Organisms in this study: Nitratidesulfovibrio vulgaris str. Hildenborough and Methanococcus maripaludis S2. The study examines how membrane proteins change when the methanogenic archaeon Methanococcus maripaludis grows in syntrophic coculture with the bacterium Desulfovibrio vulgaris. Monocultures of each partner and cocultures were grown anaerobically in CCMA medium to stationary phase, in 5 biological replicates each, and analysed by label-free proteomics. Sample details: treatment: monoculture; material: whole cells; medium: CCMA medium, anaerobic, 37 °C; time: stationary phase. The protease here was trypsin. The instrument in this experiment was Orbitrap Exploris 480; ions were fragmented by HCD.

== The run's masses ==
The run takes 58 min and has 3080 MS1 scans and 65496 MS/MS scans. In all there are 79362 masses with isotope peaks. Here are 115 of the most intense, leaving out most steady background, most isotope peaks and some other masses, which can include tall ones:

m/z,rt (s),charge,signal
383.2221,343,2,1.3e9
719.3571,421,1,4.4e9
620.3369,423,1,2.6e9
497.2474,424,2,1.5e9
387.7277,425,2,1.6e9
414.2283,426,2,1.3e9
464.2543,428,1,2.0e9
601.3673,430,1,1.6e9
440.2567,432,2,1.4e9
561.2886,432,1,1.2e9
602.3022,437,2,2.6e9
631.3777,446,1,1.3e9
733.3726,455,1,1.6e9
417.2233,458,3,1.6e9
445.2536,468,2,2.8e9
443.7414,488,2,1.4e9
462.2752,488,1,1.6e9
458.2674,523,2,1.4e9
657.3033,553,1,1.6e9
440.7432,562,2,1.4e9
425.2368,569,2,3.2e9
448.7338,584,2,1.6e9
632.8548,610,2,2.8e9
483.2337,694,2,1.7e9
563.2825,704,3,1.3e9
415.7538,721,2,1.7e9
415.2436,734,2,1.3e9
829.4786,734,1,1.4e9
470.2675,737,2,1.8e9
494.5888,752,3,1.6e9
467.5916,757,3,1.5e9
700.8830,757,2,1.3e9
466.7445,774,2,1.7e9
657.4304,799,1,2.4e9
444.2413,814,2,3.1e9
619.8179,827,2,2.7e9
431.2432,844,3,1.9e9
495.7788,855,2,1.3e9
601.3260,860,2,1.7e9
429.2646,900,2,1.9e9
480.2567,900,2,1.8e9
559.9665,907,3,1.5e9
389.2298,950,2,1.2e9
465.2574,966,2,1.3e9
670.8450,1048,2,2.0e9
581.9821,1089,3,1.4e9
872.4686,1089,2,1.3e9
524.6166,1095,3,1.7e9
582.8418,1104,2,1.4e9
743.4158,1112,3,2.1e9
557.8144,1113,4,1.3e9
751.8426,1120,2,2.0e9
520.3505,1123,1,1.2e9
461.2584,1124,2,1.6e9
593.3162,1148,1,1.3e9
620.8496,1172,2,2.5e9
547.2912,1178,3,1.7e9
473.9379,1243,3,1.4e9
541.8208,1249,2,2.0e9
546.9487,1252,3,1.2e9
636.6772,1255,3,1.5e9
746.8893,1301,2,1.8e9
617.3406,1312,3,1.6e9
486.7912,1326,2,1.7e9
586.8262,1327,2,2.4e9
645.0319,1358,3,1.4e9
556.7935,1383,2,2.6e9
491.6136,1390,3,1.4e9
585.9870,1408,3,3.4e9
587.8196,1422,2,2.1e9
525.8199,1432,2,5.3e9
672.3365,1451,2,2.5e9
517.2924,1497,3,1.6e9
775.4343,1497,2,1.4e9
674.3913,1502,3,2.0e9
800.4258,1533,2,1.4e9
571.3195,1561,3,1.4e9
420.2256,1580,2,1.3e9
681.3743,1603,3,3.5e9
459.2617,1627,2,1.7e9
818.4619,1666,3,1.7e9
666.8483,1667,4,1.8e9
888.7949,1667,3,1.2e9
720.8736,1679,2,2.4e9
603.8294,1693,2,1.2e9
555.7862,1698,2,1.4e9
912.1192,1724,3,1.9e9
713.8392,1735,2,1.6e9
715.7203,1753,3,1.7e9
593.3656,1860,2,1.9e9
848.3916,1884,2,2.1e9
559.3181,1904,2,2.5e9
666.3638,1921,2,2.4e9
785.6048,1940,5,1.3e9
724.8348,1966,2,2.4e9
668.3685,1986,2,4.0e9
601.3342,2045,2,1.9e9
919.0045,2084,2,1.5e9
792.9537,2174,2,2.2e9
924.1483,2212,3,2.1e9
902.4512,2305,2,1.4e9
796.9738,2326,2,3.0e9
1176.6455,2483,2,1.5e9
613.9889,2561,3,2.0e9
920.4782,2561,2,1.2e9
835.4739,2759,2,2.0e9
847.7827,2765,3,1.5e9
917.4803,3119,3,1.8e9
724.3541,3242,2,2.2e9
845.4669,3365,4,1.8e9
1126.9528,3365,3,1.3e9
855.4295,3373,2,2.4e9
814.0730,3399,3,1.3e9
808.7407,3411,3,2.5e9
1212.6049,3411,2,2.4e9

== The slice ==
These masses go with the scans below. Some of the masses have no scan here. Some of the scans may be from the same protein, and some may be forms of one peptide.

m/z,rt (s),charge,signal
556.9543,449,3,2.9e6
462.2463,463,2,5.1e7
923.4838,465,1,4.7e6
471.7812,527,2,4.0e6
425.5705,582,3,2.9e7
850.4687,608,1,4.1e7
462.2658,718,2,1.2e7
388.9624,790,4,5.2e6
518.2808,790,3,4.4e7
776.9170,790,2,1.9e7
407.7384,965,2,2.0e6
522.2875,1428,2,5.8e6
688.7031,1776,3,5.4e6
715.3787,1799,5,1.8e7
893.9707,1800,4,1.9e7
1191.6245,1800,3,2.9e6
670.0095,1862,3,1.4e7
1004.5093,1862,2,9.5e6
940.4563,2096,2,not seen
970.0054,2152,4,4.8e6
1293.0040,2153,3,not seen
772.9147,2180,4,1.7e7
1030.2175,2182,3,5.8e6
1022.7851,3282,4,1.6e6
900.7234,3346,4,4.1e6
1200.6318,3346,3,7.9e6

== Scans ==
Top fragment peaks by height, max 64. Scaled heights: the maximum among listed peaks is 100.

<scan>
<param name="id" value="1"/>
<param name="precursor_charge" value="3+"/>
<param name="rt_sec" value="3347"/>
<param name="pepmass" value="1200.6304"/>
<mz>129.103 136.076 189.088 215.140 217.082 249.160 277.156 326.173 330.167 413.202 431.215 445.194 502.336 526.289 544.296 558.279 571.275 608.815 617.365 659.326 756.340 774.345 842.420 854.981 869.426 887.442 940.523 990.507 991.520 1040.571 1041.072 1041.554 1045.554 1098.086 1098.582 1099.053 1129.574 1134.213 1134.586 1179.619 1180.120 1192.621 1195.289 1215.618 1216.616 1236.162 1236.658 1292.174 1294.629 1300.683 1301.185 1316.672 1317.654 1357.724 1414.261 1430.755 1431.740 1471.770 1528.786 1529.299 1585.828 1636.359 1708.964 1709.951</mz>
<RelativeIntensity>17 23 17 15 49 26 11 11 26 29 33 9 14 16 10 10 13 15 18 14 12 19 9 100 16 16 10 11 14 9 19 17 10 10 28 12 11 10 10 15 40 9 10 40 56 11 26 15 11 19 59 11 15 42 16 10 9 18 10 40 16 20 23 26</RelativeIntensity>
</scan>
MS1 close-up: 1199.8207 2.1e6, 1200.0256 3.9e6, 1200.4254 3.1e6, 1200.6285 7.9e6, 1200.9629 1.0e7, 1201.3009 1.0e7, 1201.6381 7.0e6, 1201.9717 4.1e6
Identified fragments: 502.336: y4+, 617.365: y5+, 1045.554: y9+, 1708.964: y15+, 854.981: y15++, 1040.571: y19++, 1098.086: y20++, 1179.619: y21++, 1236.162: y22++, 1300.683: y23++, 1528.786: y27++, 217.082: b2+, 330.167: b3+, 431.215: b4+, 544.296: b5+, 659.326: b6+, 887.442: b8+, 1129.574: b10+, 129.103: y1-H2O+, 1292.174: y23-NH3++, 413.202: b4-H2O+, 526.289: b5-H2O+, 756.340: b7-H2O+, 869.426: b8-H2O+, 189.088: a2+, 215.140: IT internal, 249.160: LY-CO internal, 277.156: LY internal, 445.194: TLDD internal, 136.076: Y immonium, 1041.072: y19++ iso1, 1180.120: y21++ iso1, 1236.658: y22++ iso1
Best match: SEITLDDLIELYDSNGLPPEIVKDVVDDLNKK, 99%

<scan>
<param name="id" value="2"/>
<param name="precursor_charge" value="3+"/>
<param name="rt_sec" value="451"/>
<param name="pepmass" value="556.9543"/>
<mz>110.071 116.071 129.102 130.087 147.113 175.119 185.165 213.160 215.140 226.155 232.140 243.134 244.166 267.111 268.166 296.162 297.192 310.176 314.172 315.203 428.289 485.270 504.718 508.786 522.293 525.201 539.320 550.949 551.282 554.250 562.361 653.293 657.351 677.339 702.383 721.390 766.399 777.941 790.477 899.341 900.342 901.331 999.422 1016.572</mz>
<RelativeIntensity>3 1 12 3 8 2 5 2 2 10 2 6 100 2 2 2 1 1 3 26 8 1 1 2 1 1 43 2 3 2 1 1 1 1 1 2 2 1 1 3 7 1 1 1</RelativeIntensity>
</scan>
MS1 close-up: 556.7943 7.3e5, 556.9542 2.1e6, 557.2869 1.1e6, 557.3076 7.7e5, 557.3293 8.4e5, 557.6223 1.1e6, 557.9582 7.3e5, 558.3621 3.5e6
Identified fragments: 147.113: y1+, 562.361: y5+, 790.477: y7+, 1016.572: y9+, 508.786: y9++, 766.399: y13++, 267.111: b2+, 525.201: b4+, 653.293: b5+, 504.718: b8++, 554.250: b9++, 129.102: y1-H2O+, 130.087: y1-NH3+, 550.949: precursor-H2O+++, 551.282: precursor-NH3+++, 110.071: H immonium
Best match: HEEEKPEEVVSTKK, 90%

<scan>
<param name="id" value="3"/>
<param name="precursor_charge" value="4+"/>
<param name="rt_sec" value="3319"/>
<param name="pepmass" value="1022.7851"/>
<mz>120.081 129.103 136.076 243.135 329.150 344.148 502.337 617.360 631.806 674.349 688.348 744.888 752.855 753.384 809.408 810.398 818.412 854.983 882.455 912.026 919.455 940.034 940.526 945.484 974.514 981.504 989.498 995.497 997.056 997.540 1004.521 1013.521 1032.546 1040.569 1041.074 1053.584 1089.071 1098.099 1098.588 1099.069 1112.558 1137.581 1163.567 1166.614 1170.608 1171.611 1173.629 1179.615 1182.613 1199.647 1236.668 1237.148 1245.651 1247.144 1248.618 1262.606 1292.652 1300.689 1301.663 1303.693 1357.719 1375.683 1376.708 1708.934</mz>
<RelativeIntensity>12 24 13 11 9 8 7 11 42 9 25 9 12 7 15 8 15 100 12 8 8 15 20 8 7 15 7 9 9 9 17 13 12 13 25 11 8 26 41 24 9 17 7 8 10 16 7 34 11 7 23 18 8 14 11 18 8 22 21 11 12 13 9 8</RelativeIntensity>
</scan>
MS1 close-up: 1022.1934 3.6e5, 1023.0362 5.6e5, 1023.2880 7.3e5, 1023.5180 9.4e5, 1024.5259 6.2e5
Against scan 1, this peptide measures about 488.24 Da heavier. Recurring here: that scan's y4+, y5+, y15+, y15++, y19++, y20++, y21++ and y23++. Moved by the same mass: that scan's b3+ to 818.412 (b8+ here), b4+ to 919.455 (b9+ here), b5+ to 1032.546 (b10+ here), b8+ to 1375.683 (b13+ here).
Identified fragments: 502.337: y4+, 617.360: y5+, 1173.629: y10+, 1708.934: y15+, 854.983: y15++, 940.034: y17++, 997.056: y18++, 1040.569: y19++, 1098.099: y20++, 1179.615: y21++, 1300.689: y23++, 1171.611: y31+++, 818.412: b8+, 919.455: b9+, 1032.546: b10+, 1262.606: b12+, 631.806: b12++, 1375.683: b13+, 688.348: b13++, 744.888: b14++, 809.408: b15++, 129.103: y1-H2O+, 1089.071: y20-H2O++, 1170.608: y21-H2O++, 243.135: EI internal, 344.148: LDD internal, 136.076: Y immonium, 1041.074: y19++ iso1
Best match: MAASKSEITLDDLIELYDSNGLPPEIVKDVVDDLNKK, 90%

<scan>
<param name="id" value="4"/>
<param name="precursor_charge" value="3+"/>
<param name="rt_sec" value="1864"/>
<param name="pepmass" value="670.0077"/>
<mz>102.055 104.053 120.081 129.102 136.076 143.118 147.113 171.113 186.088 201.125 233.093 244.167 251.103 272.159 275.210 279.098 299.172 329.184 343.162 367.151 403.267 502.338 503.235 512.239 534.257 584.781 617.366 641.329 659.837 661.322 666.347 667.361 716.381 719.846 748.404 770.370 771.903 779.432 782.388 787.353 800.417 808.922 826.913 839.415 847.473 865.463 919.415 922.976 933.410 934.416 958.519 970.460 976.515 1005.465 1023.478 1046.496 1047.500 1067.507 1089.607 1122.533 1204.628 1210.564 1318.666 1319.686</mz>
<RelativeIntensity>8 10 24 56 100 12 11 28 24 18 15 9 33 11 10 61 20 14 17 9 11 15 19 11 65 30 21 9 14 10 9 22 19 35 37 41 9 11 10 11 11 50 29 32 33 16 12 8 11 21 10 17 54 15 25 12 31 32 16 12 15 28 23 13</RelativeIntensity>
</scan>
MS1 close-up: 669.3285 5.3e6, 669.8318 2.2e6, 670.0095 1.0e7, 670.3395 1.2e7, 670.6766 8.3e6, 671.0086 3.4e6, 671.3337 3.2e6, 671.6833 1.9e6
Identified fragments: 147.113: y1+, 275.210: y2+, 403.267: y3+, 502.338: y4+, 617.366: y5+, 748.404: y6+, 847.473: y7+, 976.515: y8+, 1089.607: y9+, 1204.628: y10+, 1318.666: y11+, 659.837: y11++, 716.381: y12++, 808.922: y14++, 865.463: y15++, 922.976: y16++, 279.098: b2+, 919.415: b8+, 129.102: y1-H2O+, 771.903: y13-NH3++, 251.103: a2+, 143.118: IG-CO internal, 171.113: IG internal, 186.088: GQ internal, 299.172: IGQ internal, 343.162: LND internal, 102.055: E immonium, 104.053: M immonium, 136.076: Y immonium
Best match: YDIGQLNDIEVMDVQKK, 99%

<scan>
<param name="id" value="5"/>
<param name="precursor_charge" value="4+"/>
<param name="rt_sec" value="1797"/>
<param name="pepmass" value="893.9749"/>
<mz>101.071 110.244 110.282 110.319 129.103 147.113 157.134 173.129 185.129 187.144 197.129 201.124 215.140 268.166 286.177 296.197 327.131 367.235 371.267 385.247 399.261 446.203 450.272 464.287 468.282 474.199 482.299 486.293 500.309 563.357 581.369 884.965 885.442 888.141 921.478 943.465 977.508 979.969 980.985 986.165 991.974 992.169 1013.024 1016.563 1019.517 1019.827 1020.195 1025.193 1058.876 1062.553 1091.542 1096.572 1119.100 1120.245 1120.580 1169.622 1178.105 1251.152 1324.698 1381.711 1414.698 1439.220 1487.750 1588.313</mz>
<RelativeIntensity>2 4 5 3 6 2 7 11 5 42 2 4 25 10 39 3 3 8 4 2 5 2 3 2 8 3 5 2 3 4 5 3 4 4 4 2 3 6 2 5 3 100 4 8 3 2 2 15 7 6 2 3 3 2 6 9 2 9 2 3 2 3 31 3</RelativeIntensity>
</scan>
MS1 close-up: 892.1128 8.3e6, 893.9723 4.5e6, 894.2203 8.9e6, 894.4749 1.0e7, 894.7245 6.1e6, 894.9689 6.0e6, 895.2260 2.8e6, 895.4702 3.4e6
Identified fragments: 147.113: y1+, 1016.563: y9+, 977.508: y16++, 1013.024: y17++, 1062.553: y18++, 1119.100: y19++, 1169.622: y20++, 1251.152: y21++, 1324.698: y22++, 1381.711: y23++, 921.478: y23+++, 1439.220: y24++, 1487.750: y25++, 992.169: y25+++, 1025.193: y26+++, 1058.876: y27+++, 1096.572: y28+++, 1120.245: y29+++, 215.140: b2+, 286.177: b3+, 399.261: b4+, 500.309: b5+, 129.103: y1-H2O+, 197.129: b2-H2O+, 268.166: b3-H2O+, 482.299: b5-H2O+, 581.369: b6-H2O+, 187.144: a2+, 371.267: a4+, 157.134: IA-CO internal, 173.129: TV-CO internal, 185.129: IA internal, 201.124: TV internal, 327.131: PDN internal, 385.247: AITV internal, 474.199: PDNF internal, 1120.580: y29+++ iso1
Best match: TIAITVPDNFYTIVAERHEEEKPEEVVSTKK, 99%

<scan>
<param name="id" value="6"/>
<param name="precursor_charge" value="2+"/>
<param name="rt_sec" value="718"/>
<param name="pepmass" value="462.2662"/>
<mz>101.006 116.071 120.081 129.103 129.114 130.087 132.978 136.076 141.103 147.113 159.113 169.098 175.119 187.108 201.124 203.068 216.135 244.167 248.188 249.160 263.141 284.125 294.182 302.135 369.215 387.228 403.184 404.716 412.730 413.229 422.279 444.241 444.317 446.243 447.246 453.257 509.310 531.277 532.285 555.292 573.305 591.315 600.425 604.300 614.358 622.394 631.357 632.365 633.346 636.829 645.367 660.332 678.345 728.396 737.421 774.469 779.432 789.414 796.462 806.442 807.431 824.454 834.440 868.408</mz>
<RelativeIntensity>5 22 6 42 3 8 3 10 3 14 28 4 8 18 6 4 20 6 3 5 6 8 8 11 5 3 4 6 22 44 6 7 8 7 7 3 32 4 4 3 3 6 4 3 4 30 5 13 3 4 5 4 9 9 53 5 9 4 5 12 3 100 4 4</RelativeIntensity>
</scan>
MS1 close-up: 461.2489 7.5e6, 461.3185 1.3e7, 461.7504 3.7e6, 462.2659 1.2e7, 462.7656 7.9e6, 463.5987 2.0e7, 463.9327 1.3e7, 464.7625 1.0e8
Identified fragments: 147.113: y1+, 294.182: y2+, 422.279: y3+, 509.310: y4+, 622.394: y5+, 737.421: y6+, 369.215: y6++, 824.454: y7+, 412.730: y7++, 187.108: b2+, 302.135: b3+, 129.103: y1-H2O+, 130.087: y1-NH3+, 806.442: y7-H2O+, 807.431: y7-NH3+, 169.098: b2-H2O+, 284.125: b3-H2O+, 159.113: a2+, 453.257: precursor-H2O++, 201.124: IS internal, 203.068: SD internal, 216.135: SK internal, 403.184: SDIS internal, 120.081: F immonium
Best match: VSDISKFK, 99%

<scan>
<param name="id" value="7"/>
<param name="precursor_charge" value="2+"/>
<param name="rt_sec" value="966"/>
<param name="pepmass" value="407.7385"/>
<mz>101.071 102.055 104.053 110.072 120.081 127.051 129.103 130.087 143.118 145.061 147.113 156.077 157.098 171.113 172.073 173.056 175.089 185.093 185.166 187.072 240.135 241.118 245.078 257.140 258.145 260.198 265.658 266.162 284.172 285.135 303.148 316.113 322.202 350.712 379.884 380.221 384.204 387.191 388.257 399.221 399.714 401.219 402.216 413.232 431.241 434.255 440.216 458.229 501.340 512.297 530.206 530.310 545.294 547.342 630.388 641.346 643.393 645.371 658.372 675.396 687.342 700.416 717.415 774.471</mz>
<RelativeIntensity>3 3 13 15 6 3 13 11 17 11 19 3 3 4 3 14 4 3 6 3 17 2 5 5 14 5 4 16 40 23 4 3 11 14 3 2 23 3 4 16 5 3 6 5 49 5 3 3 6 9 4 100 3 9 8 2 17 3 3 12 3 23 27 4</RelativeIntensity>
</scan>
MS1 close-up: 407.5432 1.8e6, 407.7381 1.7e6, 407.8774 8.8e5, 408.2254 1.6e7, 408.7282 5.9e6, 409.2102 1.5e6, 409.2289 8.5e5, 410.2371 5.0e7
Identified fragments: 147.113: y1+, 284.172: y2+, 431.241: y3+, 530.310: y4+, 265.658: y4++, 643.393: y5+, 322.202: y5++, 700.416: y6+, 350.712: y6++, 172.073: b2+, 129.103: y1-H2O+, 130.087: y1-NH3+, 266.162: y2-H2O+, 413.232: y3-H2O+, 512.297: y4-H2O+, 399.221: precursor-NH3++, 143.118: GI-CO internal, 171.113: GI internal, 257.140: FH-CO internal, 285.135: FH internal, 384.204: VFH internal, 110.072: H immonium, 120.081: F immonium
Best match: NGIVFHK, 90%
Probably mixed in: MADEVQIMRK, charge 3, m/z 407.54; its peaks: 434.255: y3+, 547.342: y4+, 675.396: y5+, 774.471: y6+

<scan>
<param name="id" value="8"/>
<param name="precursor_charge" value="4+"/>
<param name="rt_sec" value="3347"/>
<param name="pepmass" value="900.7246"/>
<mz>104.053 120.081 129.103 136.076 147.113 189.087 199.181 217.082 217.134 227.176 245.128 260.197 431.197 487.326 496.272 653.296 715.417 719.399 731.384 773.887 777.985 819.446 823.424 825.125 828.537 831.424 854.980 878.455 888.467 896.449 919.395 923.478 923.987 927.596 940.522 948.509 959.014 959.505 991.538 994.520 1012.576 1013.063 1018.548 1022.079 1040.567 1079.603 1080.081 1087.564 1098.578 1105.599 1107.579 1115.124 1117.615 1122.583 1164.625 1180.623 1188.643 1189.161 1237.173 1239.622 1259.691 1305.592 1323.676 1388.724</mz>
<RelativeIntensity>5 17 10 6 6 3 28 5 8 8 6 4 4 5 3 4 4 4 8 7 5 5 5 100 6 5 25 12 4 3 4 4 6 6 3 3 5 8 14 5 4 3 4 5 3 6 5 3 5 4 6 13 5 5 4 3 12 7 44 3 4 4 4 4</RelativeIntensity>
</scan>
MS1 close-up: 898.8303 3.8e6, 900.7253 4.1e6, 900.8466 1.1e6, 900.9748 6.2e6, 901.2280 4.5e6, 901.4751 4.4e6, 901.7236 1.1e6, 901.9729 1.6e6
Same neutral mass as scan 1, at another charge and at about the same time. Recurring here: that scan's b2+, y15++ and y19++.
Identified fragments: 147.113: y1+, 854.980: y15++, 1040.567: y19++, 217.082: b2+, 129.103: y1-H2O+, 189.087: a2+, 896.449: precursor-NH3++++, 136.076: Y immonium
Best match: SEITLDDLIELYDSNGLPPEIVKDVVDDLNKK, 60%

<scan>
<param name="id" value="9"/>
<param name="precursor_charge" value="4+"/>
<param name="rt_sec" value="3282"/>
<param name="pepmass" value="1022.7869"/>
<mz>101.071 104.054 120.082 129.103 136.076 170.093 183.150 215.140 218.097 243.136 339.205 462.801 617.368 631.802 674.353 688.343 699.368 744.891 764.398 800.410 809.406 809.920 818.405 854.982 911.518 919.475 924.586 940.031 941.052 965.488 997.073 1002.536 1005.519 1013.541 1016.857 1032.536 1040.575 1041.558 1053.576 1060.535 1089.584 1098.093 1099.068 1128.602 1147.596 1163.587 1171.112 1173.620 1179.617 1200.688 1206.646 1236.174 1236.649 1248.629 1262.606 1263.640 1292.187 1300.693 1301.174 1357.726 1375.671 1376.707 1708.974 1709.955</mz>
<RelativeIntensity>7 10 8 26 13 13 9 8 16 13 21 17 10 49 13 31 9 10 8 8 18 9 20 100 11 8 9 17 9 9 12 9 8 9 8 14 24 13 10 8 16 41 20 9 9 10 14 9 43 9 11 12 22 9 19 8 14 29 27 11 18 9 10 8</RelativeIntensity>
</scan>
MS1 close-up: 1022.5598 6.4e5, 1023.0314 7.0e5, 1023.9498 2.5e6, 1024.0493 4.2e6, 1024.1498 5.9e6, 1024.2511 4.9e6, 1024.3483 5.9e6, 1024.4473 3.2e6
Same precursor as scan 3. The peaks in common include that scan's b15++, y5+, y15++, y17++, y19++, y20++, y21++ and y23++.
Identified fragments: 617.368: y5+, 1708.974: y15+, 854.982: y15++, 911.518: y16++, 940.031: y17++, 1040.575: y19++, 1098.093: y20++, 1179.617: y21++, 1236.174: y22++, 1300.693: y23++, 1128.602: y30+++, 818.405: b8+, 1032.536: b10+, 1262.606: b12+, 631.802: b12++, 1375.671: b13+, 688.343: b13++, 744.891: b14++, 809.406: b15++, 129.103: y1-H2O+, 1089.584: y20-NH3++, 1171.112: y21-NH3++, 1292.187: y23-NH3++, 800.410: b8-H2O+, 215.140: IT internal, 243.136: EI internal, 104.054: M immonium, 136.076: Y immonium
Best match: MAASKSEITLDDLIELYDSNGLPPEIVKDVVDDLNKK, 90%

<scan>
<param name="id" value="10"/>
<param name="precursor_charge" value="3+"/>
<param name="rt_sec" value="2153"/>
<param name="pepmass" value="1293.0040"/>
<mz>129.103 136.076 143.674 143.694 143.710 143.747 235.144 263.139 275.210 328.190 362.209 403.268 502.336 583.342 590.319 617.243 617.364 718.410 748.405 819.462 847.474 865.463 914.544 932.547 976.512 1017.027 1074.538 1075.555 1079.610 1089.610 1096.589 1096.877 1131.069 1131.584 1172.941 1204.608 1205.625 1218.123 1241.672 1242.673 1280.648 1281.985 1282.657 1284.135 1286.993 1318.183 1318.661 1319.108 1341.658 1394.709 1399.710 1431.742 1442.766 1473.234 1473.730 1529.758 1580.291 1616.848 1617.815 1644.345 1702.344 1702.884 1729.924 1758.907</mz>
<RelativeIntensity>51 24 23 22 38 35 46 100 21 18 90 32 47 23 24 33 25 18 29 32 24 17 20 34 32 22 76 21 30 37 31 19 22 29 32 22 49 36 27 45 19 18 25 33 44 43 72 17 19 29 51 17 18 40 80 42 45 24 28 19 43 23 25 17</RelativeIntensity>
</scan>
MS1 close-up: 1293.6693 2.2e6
Relative to scan 4, this peptide measures about 1868.99 Da heavier. Shared peaks include that scan's y5+, y6+, y7+, y8+, y9+, y10+, y11+ and y15++.
Identified fragments: 275.210: y2+, 403.268: y3+, 502.336: y4+, 617.364: y5+, 748.405: y6+, 847.474: y7+, 976.512: y8+, 1089.610: y9+, 1204.608: y10+, 1318.661: y11+, 1431.742: y12+, 1616.848: y14+, 1729.924: y15+, 865.463: y15++, 1218.123: y22++, 1282.657: y23++, 1399.710: y25++, 1473.234: y26++, 1529.758: y27++, 1580.291: y28++, 1644.345: y29++, 1205.625: y32+++, 263.139: b2+, 362.209: b3+, 590.319: b5+, 718.410: b6+, 819.462: b7+, 932.547: b8+, 1079.610: b9+, 1242.673: b10+, 1442.766: b12+, 1017.027: b18++, 1074.538: b19++, 1131.069: b20++, 1394.709: b25++, 129.103: y1-H2O+, 914.544: b8-H2O+, 235.144: a2+, 1286.993: precursor-H2O+++, 328.190: VLD internal, 136.076: Y immonium, 1473.730: y26++ iso1
Best match: YVVLDKTLFYAEGGGQKYDIGQLNDIEVMDVQKK, 99%

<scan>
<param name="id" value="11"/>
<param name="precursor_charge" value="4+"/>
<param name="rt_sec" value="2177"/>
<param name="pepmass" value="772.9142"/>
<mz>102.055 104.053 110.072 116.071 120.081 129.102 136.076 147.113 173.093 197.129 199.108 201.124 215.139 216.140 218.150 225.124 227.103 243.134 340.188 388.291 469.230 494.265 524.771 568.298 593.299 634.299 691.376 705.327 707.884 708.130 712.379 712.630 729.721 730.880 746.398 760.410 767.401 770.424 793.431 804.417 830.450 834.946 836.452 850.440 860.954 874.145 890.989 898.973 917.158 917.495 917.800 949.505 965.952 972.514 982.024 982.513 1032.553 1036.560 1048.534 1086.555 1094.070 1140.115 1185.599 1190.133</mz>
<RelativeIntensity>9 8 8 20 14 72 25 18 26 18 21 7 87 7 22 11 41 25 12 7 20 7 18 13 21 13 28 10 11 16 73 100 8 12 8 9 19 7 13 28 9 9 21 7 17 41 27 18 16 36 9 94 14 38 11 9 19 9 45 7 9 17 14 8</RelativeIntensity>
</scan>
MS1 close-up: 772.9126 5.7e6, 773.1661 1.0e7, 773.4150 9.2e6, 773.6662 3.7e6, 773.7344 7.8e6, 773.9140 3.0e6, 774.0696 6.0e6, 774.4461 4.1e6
Identified fragments: 147.113: y1+, 218.150: y2+, 494.265: y4+, 850.440: y7+, 1048.534: y9+, 524.771: y9++, 1185.599: y10+, 593.299: y10++, 730.880: y12++, 804.417: y13++, 860.954: y14++, 917.495: y15++, 982.024: y16++, 1032.553: y17++, 1140.115: y19++, 760.410: y19+++, 793.431: y20+++, 836.452: y21+++, 874.145: y22+++, 917.158: y23+++, 949.505: y24+++, 712.379: y24++++, 243.134: b2+, 340.188: b3+, 469.230: b4+, 129.102: y1-H2O+, 201.124: y2-NH3+, 225.124: b2-H2O+, 102.055: a1+, 215.139: a2+, 199.108: PT internal, 227.103: PE internal, 568.298: PELEV internal, 110.072: H immonium, 120.081: F immonium, 712.630: y24++++ iso1
Best match: ELPELEVSKTELLFFKHPTQVEFEAK, 99%

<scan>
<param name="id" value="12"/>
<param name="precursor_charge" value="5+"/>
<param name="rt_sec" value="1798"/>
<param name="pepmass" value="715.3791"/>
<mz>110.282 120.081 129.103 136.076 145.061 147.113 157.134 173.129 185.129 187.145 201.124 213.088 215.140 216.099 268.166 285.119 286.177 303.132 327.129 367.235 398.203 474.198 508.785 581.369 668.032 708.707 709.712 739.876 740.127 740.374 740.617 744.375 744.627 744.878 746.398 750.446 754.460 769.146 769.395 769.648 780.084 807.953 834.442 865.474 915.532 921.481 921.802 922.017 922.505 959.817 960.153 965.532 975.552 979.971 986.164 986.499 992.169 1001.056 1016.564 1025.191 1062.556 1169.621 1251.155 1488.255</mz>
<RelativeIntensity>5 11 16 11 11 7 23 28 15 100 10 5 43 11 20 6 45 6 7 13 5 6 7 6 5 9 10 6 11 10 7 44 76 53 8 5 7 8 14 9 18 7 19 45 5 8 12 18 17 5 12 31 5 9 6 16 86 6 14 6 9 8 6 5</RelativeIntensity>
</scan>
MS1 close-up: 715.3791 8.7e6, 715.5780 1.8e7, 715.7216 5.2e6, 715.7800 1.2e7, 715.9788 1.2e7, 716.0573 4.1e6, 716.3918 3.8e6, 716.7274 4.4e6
Same neutral mass as scan 5, at another charge and at about the same time. Recurring here: scan 5's y1+, y9+, y18++, y20++, y21++, y23+++, y25+++ and y26+++.
Identified fragments: 147.113: y1+, 1016.564: y9+, 508.785: y9++, 1062.556: y18++, 708.707: y18+++, 746.398: y19+++, 1169.621: y20++, 780.084: y20+++, 1251.155: y21++, 834.442: y21+++, 921.481: y23+++, 959.817: y24+++, 992.169: y25+++, 1025.191: y26+++, 215.140: b2+, 286.177: b3+, 129.103: y1-H2O+, 268.166: b3-H2O+, 581.369: b6-H2O+, 187.145: a2+, 157.134: IA-CO internal, 173.129: TV-CO internal, 185.129: IA internal, 201.124: TV internal, 213.088: PD internal, 327.129: PDN internal, 474.198: PDNF internal, 120.081: F immonium, 136.076: Y immonium, 960.153: y24+++ iso1
Best match: TIAITVPDNFYTIVAERHEEEKPEEVVSTKK, 90%

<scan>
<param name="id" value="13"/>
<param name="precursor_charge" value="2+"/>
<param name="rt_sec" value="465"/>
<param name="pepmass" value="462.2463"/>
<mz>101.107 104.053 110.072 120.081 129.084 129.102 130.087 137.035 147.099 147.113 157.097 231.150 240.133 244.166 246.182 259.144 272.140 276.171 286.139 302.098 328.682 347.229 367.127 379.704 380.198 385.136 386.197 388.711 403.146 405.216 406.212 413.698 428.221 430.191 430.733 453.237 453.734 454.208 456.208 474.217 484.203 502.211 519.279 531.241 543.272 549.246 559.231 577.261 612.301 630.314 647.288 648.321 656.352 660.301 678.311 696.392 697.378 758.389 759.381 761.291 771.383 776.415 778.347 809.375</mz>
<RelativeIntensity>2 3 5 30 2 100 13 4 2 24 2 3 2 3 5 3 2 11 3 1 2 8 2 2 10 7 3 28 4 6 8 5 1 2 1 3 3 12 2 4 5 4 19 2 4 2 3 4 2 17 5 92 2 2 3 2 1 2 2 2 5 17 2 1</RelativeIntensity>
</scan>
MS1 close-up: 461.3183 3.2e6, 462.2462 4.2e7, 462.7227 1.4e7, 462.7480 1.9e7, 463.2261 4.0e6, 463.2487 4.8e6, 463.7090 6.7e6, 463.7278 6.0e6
Identified fragments: 147.113: y1+, 246.182: y2+, 347.229: y3+, 519.279: y5+, 648.321: y6+, 776.415: y7+, 388.711: y7++, 276.171: b2+, 405.216: b3+, 577.261: b5+, 678.311: b6+, 129.102: y1-H2O+, 130.087: y1-NH3+, 630.314: y6-H2O+, 379.704: y7-H2O++, 380.198: y7-NH3++, 259.144: b2-NH3+, 660.301: b6-H2O+, 453.237: precursor-H2O++, 453.734: precursor-NH3++, 302.098: EGD internal, 403.146: EGDT internal, 430.191: KEGD internal, 101.107: K immonium, 120.081: F immonium
Best match: FKEGDTVK, 99%

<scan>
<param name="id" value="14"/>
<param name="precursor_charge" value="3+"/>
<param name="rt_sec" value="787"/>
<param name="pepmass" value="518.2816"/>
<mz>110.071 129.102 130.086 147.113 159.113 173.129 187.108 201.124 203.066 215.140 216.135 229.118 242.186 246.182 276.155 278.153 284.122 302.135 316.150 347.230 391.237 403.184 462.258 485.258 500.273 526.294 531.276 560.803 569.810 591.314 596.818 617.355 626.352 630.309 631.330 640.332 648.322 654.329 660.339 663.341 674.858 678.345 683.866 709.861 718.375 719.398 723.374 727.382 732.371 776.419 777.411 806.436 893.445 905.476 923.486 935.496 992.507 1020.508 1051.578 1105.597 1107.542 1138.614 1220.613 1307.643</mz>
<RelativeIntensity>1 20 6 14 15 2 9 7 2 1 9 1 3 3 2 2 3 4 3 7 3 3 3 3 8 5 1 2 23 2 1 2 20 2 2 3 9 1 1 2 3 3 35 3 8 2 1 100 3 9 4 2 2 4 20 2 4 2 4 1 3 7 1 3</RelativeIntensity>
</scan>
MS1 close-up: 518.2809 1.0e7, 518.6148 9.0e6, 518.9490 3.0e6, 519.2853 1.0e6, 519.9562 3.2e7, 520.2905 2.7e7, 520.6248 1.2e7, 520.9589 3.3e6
Compared with scan 6, this peptide measures about 629.31 Da heavier. Recurring here: that scan's b2+, b3+ and y1+. Moved by the same mass, divided by the ion's charge: scan 6's y2+ to 923.486 (y8+ here), y3+ to 1051.578 (y9+ here), y4+ to 1138.614 (y10+ here), y6++ to 683.866 (y12++ here), y7++ to 727.382 (y13++ here).
Identified fragments: 147.113: y1+, 246.182: y2+, 347.230: y3+, 462.258: y4+, 648.322: y6+, 776.419: y7+, 923.486: y8+, 1051.578: y9+, 526.294: y9++, 1138.614: y10+, 569.810: y10++, 626.352: y11++, 683.866: y12++, 727.382: y13++, 485.258: y13+++, 187.108: b2+, 302.135: b3+, 777.411: b7+, 1307.643: b12+, 654.329: b12++, 129.102: y1-H2O+, 130.086: y1-NH3+, 630.309: y6-H2O+, 316.150: y6-NH3++, 905.476: y8-H2O+, 560.803: y10-H2O++, 674.858: y12-H2O++, 718.375: y13-H2O++, 284.122: b3-H2O+, 159.113: a2+, 173.129: IS-CO internal, 201.124: IS internal, 203.066: SD internal, 216.135: SK internal, 229.118: DI internal, 403.184: SDIS internal
Best match: VSDISKFKEGDTVK, 99%

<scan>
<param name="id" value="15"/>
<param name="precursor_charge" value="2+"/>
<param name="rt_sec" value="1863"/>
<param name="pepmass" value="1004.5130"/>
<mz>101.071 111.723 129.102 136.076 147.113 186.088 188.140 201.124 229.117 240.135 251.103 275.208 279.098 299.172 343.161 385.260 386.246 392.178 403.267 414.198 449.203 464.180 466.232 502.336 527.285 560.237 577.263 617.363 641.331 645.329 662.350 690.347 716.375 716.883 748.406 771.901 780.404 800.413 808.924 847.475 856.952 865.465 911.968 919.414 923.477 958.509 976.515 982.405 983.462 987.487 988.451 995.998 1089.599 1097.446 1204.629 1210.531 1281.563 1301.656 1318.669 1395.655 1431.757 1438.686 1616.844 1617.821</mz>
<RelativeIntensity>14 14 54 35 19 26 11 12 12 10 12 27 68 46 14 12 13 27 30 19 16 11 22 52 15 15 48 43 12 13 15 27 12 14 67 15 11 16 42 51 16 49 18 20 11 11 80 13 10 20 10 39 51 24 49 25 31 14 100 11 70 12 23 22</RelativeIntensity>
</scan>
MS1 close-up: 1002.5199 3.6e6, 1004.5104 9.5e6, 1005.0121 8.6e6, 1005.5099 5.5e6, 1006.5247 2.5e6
Same neutral mass as scan 4, at another charge and at about the same time. The peaks in common include scan 4's y7+, y8+, y9+, y10+, y11+, y12++, y14++ and y15++.
Identified fragments: 147.113: y1+, 275.208: y2+, 403.267: y3+, 502.336: y4+, 617.363: y5+, 748.406: y6+, 847.475: y7+, 976.515: y8+, 1089.599: y9+, 1204.629: y10+, 1318.669: y11+, 1431.757: y12+, 716.375: y12++, 780.404: y13++, 1616.844: y14+, 808.924: y14++, 865.465: y15++, 279.098: b2+, 392.178: b3+, 449.203: b4+, 577.263: b5+, 690.347: b6+, 919.414: b8+, 129.102: y1-H2O+, 958.509: y8-H2O+, 1301.656: y11-NH3+, 771.901: y13-NH3++, 800.413: y14-NH3++, 856.952: y15-NH3++, 560.237: b5-NH3+, 251.103: a2+, 662.350: a6+, 995.998: precursor-NH3++, 186.088: GQ internal, 201.124: DI-CO internal, 229.117: DI internal, 299.172: IGQ internal, 343.161: LND internal, 414.198: DIGQ internal, 101.071: Q immonium, 136.076: Y immonium, 716.883: y12++ iso1
Best match: YDIGQLNDIEVMDVQKK, 99%

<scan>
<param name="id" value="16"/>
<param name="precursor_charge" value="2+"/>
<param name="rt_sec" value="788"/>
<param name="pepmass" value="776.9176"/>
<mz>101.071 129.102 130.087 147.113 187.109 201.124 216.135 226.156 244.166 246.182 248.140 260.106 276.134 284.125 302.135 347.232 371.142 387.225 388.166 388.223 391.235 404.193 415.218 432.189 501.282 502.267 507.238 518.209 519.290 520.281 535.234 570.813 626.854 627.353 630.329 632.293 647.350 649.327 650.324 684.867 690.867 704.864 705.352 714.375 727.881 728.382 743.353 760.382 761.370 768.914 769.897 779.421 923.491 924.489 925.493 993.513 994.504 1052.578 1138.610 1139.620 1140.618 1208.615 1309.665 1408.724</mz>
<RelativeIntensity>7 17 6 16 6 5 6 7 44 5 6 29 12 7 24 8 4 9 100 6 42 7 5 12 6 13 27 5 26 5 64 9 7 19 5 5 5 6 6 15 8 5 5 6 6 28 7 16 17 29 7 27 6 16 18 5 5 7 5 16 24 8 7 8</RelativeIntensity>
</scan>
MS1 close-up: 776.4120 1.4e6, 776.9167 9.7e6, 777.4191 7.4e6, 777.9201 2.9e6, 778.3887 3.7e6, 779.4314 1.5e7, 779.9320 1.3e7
Same neutral mass as scan 14, at another charge and at about the same time. Shared peaks include that scan's b2+, b3+, y1+, y2+, y3+, y8+ and y10+.
Identified fragments: 147.113: y1+, 246.182: y2+, 347.232: y3+, 923.491: y8+, 1138.610: y10+, 187.109: b2+, 302.135: b3+, 415.218: b4+, 129.102: y1-H2O+, 130.087: y1-NH3+, 284.125: b3-H2O+, 760.382: b7-NH3+, 387.225: a4+
Best match: VSDISKFKEGDTVK, 90%

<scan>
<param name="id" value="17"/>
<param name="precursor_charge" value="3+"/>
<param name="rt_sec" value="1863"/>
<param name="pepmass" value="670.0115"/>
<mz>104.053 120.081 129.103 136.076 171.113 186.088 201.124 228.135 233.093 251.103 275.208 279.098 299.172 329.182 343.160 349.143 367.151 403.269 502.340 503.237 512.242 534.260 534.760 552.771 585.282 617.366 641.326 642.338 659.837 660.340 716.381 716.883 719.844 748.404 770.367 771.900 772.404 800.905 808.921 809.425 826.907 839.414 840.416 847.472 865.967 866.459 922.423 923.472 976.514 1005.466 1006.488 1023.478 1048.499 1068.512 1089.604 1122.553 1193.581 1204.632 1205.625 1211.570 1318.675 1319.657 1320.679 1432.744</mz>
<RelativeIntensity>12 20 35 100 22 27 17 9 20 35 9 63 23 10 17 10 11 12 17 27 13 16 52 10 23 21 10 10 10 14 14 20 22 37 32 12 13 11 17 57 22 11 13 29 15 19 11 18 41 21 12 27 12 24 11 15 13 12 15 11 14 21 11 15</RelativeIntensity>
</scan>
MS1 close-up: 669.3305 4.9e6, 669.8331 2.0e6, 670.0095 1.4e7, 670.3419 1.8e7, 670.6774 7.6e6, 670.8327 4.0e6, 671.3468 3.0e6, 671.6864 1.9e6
The same neutral mass as scan 15, in a different charge state and at about the same time. Shared peaks include that scan's y6+, y7+, y8+, y9+, y10+, y11+, y12++ and y14++.
Identified fragments: 275.208: y2+, 403.269: y3+, 502.340: y4+, 617.366: y5+, 748.404: y6+, 847.472: y7+, 976.514: y8+, 1089.604: y9+, 1204.632: y10+, 1318.675: y11+, 659.837: y11++, 716.381: y12++, 808.921: y14++, 279.098: b2+, 129.103: y1-H2O+, 771.900: y13-NH3++, 251.103: a2+, 299.172: IGQ internal, 343.160: LND internal, 104.053: M immonium, 136.076: Y immonium, 660.340: y11++ iso1, 716.883: y12++ iso1, 772.404: y13-NH3++ iso1, 1205.625: y10+ iso1
Best match: YDIGQLNDIEVMDVQKK, 99%

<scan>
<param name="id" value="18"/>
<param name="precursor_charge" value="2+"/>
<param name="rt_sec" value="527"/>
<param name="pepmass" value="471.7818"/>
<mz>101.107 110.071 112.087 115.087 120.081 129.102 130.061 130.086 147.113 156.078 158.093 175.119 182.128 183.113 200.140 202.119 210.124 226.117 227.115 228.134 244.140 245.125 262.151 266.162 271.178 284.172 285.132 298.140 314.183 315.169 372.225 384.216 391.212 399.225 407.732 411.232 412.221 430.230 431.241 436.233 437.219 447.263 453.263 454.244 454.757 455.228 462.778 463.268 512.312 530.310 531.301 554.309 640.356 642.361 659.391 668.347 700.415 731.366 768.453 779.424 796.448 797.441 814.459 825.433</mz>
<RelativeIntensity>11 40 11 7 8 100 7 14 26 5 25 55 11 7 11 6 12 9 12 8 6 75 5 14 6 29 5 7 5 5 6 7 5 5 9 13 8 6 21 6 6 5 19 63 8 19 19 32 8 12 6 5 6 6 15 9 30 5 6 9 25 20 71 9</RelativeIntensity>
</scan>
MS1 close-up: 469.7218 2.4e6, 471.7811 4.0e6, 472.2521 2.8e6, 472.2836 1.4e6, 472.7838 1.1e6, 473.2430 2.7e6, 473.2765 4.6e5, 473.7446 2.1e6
Relative to scan 7, the neutral mass is about 128.09 Da heavier. The peaks in common include scan 7's y1+, y2+, y3+, y4+ and y6+.
Identified fragments: 147.113: y1+, 284.172: y2+, 431.241: y3+, 530.310: y4+, 700.415: y6+, 814.459: y7+, 407.732: y7++, 659.391: b6+, 796.448: b7+, 129.102: y1-H2O+, 130.086: y1-NH3+, 266.162: y2-H2O+, 226.117: b2-NH3+, 642.361: b6-NH3+, 779.424: b7-NH3+, 101.107: a1+, 768.453: a7+, 462.778: precursor-H2O++, 463.268: precursor-NH3++, 110.071: H immonium, 120.081: F immonium
Best match: KNGIVFHK, 99%

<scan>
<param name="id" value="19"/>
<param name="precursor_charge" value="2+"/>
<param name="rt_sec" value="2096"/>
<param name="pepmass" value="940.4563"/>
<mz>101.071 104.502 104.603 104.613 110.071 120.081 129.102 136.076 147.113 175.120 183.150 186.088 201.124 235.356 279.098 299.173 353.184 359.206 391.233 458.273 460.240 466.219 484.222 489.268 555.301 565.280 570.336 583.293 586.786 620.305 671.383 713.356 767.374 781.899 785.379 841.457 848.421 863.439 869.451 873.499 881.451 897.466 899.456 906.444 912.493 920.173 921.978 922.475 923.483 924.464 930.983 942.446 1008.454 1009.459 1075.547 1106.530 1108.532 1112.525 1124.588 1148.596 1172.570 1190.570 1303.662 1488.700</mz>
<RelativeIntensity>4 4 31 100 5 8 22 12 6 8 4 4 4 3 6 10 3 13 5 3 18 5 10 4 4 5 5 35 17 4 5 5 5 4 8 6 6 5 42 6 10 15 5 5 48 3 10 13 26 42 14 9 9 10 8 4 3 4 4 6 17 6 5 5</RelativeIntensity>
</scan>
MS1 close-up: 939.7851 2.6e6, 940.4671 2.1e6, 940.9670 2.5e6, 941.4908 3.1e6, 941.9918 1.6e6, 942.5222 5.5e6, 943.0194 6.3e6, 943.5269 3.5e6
Against scan 4, this peptide measures about 128.10 Da lighter. The peaks in common include that scan's b2+ and y1+. Moved by the same mass: that scan's y5+ to 489.268 (y4+ here), y6+ to 620.305 (y5+ here), y8+ to 848.421 (y7+ here), y11+ to 1190.570 (y10+ here).
Identified fragments: 147.113: y1+, 489.268: y4+, 620.305: y5+, 848.421: y7+, 1190.570: y10+, 1303.662: y11+, 279.098: b2+, 129.102: y1-H2O+, 1172.570: y10-H2O+, 586.786: y10-H2O++, 101.071: Q immonium, 136.076: Y immonium
Best match: YDIGQLNDIEVMDVQK, 90%

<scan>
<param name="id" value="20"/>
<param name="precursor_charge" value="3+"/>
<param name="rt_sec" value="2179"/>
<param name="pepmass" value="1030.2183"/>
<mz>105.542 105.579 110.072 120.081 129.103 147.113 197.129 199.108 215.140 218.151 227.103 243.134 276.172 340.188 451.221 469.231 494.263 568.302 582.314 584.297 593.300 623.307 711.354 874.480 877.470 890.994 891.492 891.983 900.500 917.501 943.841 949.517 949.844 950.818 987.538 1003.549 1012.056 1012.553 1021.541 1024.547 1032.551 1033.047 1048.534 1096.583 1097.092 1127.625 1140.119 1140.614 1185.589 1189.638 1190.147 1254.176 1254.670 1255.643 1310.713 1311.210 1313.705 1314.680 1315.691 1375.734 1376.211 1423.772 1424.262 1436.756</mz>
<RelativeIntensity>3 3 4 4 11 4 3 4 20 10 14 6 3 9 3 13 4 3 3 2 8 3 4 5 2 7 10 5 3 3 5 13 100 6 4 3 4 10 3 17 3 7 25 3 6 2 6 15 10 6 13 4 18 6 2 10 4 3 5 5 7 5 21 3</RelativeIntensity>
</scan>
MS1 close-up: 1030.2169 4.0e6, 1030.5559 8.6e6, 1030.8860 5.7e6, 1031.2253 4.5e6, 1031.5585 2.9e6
Same neutral mass as scan 11, in a different charge state and at about the same time. Recurring here: that scan's y2+, y4+, y9+, y10+, y10++, y15++, y17++ and y19++.
Identified fragments: 147.113: y1+, 218.151: y2+, 494.263: y4+, 623.307: y5+, 1048.534: y9+, 1185.589: y10+, 593.300: y10++, 1313.705: y11+, 917.501: y15++, 1032.551: y17++, 1096.583: y18++, 1140.119: y19++, 1189.638: y20++, 1254.176: y21++, 1310.713: y22++, 1423.772: y24++, 243.134: b2+, 340.188: b3+, 469.231: b4+, 582.314: b5+, 711.354: b6+, 1255.643: b11+, 129.103: y1-H2O+, 584.297: y10-H2O++, 451.221: b4-H2O+, 1012.056: b17-H2O++, 1012.553: b17-NH3++, 215.140: a2+, 1024.547: precursor-NH3+++, 568.302: PELEV internal, 110.072: H immonium, 120.081: F immonium, 1033.047: y17++ iso1, 1097.092: y18++ iso1, 1140.614: y19++ iso1, 1190.147: y20++ iso1
Best match: ELPELEVSKTELLFFKHPTQVEFEAK, 99%

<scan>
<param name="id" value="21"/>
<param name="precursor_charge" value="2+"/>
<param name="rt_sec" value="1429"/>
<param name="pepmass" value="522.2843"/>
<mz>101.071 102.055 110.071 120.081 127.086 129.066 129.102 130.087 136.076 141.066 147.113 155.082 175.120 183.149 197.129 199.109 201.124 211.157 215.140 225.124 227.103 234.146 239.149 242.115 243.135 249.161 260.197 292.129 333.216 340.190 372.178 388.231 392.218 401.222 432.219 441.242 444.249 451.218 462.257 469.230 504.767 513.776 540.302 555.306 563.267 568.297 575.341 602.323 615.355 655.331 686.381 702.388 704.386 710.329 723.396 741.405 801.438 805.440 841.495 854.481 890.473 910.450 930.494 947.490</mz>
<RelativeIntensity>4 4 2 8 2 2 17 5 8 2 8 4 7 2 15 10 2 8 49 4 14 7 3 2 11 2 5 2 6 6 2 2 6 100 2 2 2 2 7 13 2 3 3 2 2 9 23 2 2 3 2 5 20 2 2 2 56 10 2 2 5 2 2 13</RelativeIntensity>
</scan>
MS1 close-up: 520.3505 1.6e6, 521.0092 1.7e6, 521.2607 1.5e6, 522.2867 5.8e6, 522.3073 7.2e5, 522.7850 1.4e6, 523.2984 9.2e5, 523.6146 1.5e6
Relative to scan 11, this peptide measures about 2045.07 Da lighter. Recurring here: scan 11's b2+, b3+, b4+ and y1+.
Identified fragments: 147.113: y1+, 234.146: y2+, 333.216: y3+, 462.257: y4+, 575.341: y5+, 704.386: y6+, 801.438: y7+, 401.222: y7++, 243.135: b2+, 340.190: b3+, 469.230: b4+, 129.102: y1-H2O+, 130.087: y1-NH3+, 444.249: y4-H2O+, 686.381: y6-H2O+, 392.218: y7-H2O++, 225.124: b2-H2O+, 451.218: b4-H2O+, 102.055: a1+, 215.140: a2+, 513.776: precursor-NH3++, 199.109: PE-CO internal, 227.103: PE internal, 372.178: ELE internal, 568.297: PELEV internal, 655.331: PELEVS internal
Best match: ELPELEVSK, 99%
Probably mixed in: ARAQQVSIFMGAER, charge 3, m/z 521.94; its peaks: 175.120: y1+, 432.219: y4+, 555.306: b5+, 563.267: y5+, 710.329: y6+, 741.405: b7+, 910.450: y8+

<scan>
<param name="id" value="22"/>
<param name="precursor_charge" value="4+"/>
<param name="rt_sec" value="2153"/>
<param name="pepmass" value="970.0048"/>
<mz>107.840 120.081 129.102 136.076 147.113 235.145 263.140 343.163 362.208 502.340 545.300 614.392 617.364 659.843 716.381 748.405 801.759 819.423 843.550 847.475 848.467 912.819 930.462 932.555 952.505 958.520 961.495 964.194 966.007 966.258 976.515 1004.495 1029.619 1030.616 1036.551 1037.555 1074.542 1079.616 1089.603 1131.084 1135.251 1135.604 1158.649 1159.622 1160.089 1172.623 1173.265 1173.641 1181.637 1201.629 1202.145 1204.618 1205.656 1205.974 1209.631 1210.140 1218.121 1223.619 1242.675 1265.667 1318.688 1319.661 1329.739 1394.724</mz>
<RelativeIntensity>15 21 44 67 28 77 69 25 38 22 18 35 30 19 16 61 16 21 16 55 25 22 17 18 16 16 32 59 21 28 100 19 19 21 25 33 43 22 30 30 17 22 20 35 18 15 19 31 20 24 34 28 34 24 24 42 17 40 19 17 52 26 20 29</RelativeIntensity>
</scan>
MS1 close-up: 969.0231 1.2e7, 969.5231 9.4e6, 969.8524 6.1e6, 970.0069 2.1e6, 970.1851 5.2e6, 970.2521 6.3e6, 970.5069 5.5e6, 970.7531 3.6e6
Same neutral mass as scan 10, at another charge and at about the same time. Shared peaks include that scan's y5+, y6+, y7+, y8+, y9+, y10+, y11+ and y22++.
Identified fragments: 147.113: y1+, 502.340: y4+, 617.364: y5+, 748.405: y6+, 847.475: y7+, 976.515: y8+, 1089.603: y9+, 545.300: y9++, 1204.618: y10+, 1318.688: y11+, 659.843: y11++, 716.381: y12++, 1218.121: y22++, 263.140: b2+, 362.208: b3+, 932.555: b8+, 1079.616: b9+, 1242.675: b10+, 1074.542: b19++, 1131.084: b20++, 1223.619: b22++, 129.102: y1-H2O+, 235.145: a2+, 343.163: LND internal, 120.081: F immonium, 136.076: Y immonium
Best match: YVVLDKTLFYAEGGGQKYDIGQLNDIEVMDVQKK, 99%

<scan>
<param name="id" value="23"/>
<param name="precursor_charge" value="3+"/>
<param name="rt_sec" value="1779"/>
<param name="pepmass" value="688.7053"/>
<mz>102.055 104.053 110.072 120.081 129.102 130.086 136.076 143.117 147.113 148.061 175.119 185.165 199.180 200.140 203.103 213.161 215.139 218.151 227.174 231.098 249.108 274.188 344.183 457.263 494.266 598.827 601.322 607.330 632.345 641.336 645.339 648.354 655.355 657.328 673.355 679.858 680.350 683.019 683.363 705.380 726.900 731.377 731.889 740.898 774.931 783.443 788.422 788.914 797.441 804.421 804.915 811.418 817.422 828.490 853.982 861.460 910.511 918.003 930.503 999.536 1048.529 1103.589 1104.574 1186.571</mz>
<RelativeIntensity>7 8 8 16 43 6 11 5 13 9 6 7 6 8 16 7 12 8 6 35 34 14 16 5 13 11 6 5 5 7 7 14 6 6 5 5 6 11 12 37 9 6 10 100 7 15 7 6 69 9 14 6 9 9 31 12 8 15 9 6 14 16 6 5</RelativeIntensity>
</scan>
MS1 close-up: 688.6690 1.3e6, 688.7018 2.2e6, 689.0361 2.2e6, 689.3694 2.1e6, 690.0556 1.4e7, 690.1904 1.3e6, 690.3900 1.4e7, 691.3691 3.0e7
Against scan 11, the neutral mass is about 1024.53 Da lighter. The peaks in common include scan 11's y1+, y2+, y4+, y9+ and y13++.
Identified fragments: 147.113: y1+, 218.151: y2+, 494.266: y4+, 1048.529: y9+, 804.421: y13++, 231.098: b2+, 344.183: b3+, 457.263: b4+, 129.102: y1-H2O+, 130.086: y1-NH3+, 200.140: y2-H2O+, 999.536: b8-NH3+, 598.827: b10-H2O++, 203.103: a2+, 683.019: precursor-NH3+++, 102.055: E immonium, 110.072: H immonium, 120.081: F immonium, 804.915: y13++ iso1
Best match: TELLFFKHPTQVEFEAK, 90%

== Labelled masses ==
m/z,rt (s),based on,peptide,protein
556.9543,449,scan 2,HEEEKPEEVVSTKK,alaS
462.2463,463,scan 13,FKEGDTVK,alaS
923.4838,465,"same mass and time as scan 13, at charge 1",FKEGDTVK,alaS
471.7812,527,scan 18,KNGIVFHK,alaS
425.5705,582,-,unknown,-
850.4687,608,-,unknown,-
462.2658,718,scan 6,VSDISKFK,alaS
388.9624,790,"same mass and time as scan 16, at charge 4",VSDISKFKEGDTVK,alaS
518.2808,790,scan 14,VSDISKFKEGDTVK,alaS
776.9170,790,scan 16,VSDISKFKEGDTVK,alaS
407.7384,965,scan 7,NGIVFHK,alaS
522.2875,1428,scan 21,ELPELEVSK,alaS
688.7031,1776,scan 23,TELLFFKHPTQVEFEAK,alaS
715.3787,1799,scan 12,TIAITVPDNFYTIVAERHEEEKPEEVVSTKK,alaS
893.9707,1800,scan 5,TIAITVPDNFYTIVAERHEEEKPEEVVSTKK,alaS
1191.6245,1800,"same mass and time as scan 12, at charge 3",TIAITVPDNFYTIVAERHEEEKPEEVVSTKK,alaS
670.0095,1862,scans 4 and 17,YDIGQLNDIEVMDVQKK,alaS
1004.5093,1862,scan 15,YDIGQLNDIEVMDVQKK,alaS
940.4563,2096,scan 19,YDIGQLNDIEVMDVQK,alaS
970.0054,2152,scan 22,YVVLDKTLFYAEGGGQKYDIGQLNDIEVMDVQKK,alaS
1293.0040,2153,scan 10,YVVLDKTLFYAEGGGQKYDIGQLNDIEVMDVQKK,alaS
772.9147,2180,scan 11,ELPELEVSKTELLFFKHPTQVEFEAK,alaS
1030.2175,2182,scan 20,ELPELEVSKTELLFFKHPTQVEFEAK,alaS
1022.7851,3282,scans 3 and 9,MAASKSEITLDDLIELYDSNGLPPEIVKDVVDDLNKK,alaS
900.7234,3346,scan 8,SEITLDDLIELYDSNGLPPEIVKDVVDDLNKK (uncertain),"alaS, if the peptide is right"
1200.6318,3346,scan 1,SEITLDDLIELYDSNGLPPEIVKDVVDDLNKK,alaS

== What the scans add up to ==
- Scans 1, 2, 3, 4, 5, 6, 7, 9, 10, 11, 12, 13, 14, 15, 16, 17, 18, 19, 20, 21, 22 and 23: 15 peptides of Alanine--tRNA ligase (alaS, P61710). These scans cover residues 423-459, 463-519 and 527-581 of its 892 residues. Scan 8 may belong here too.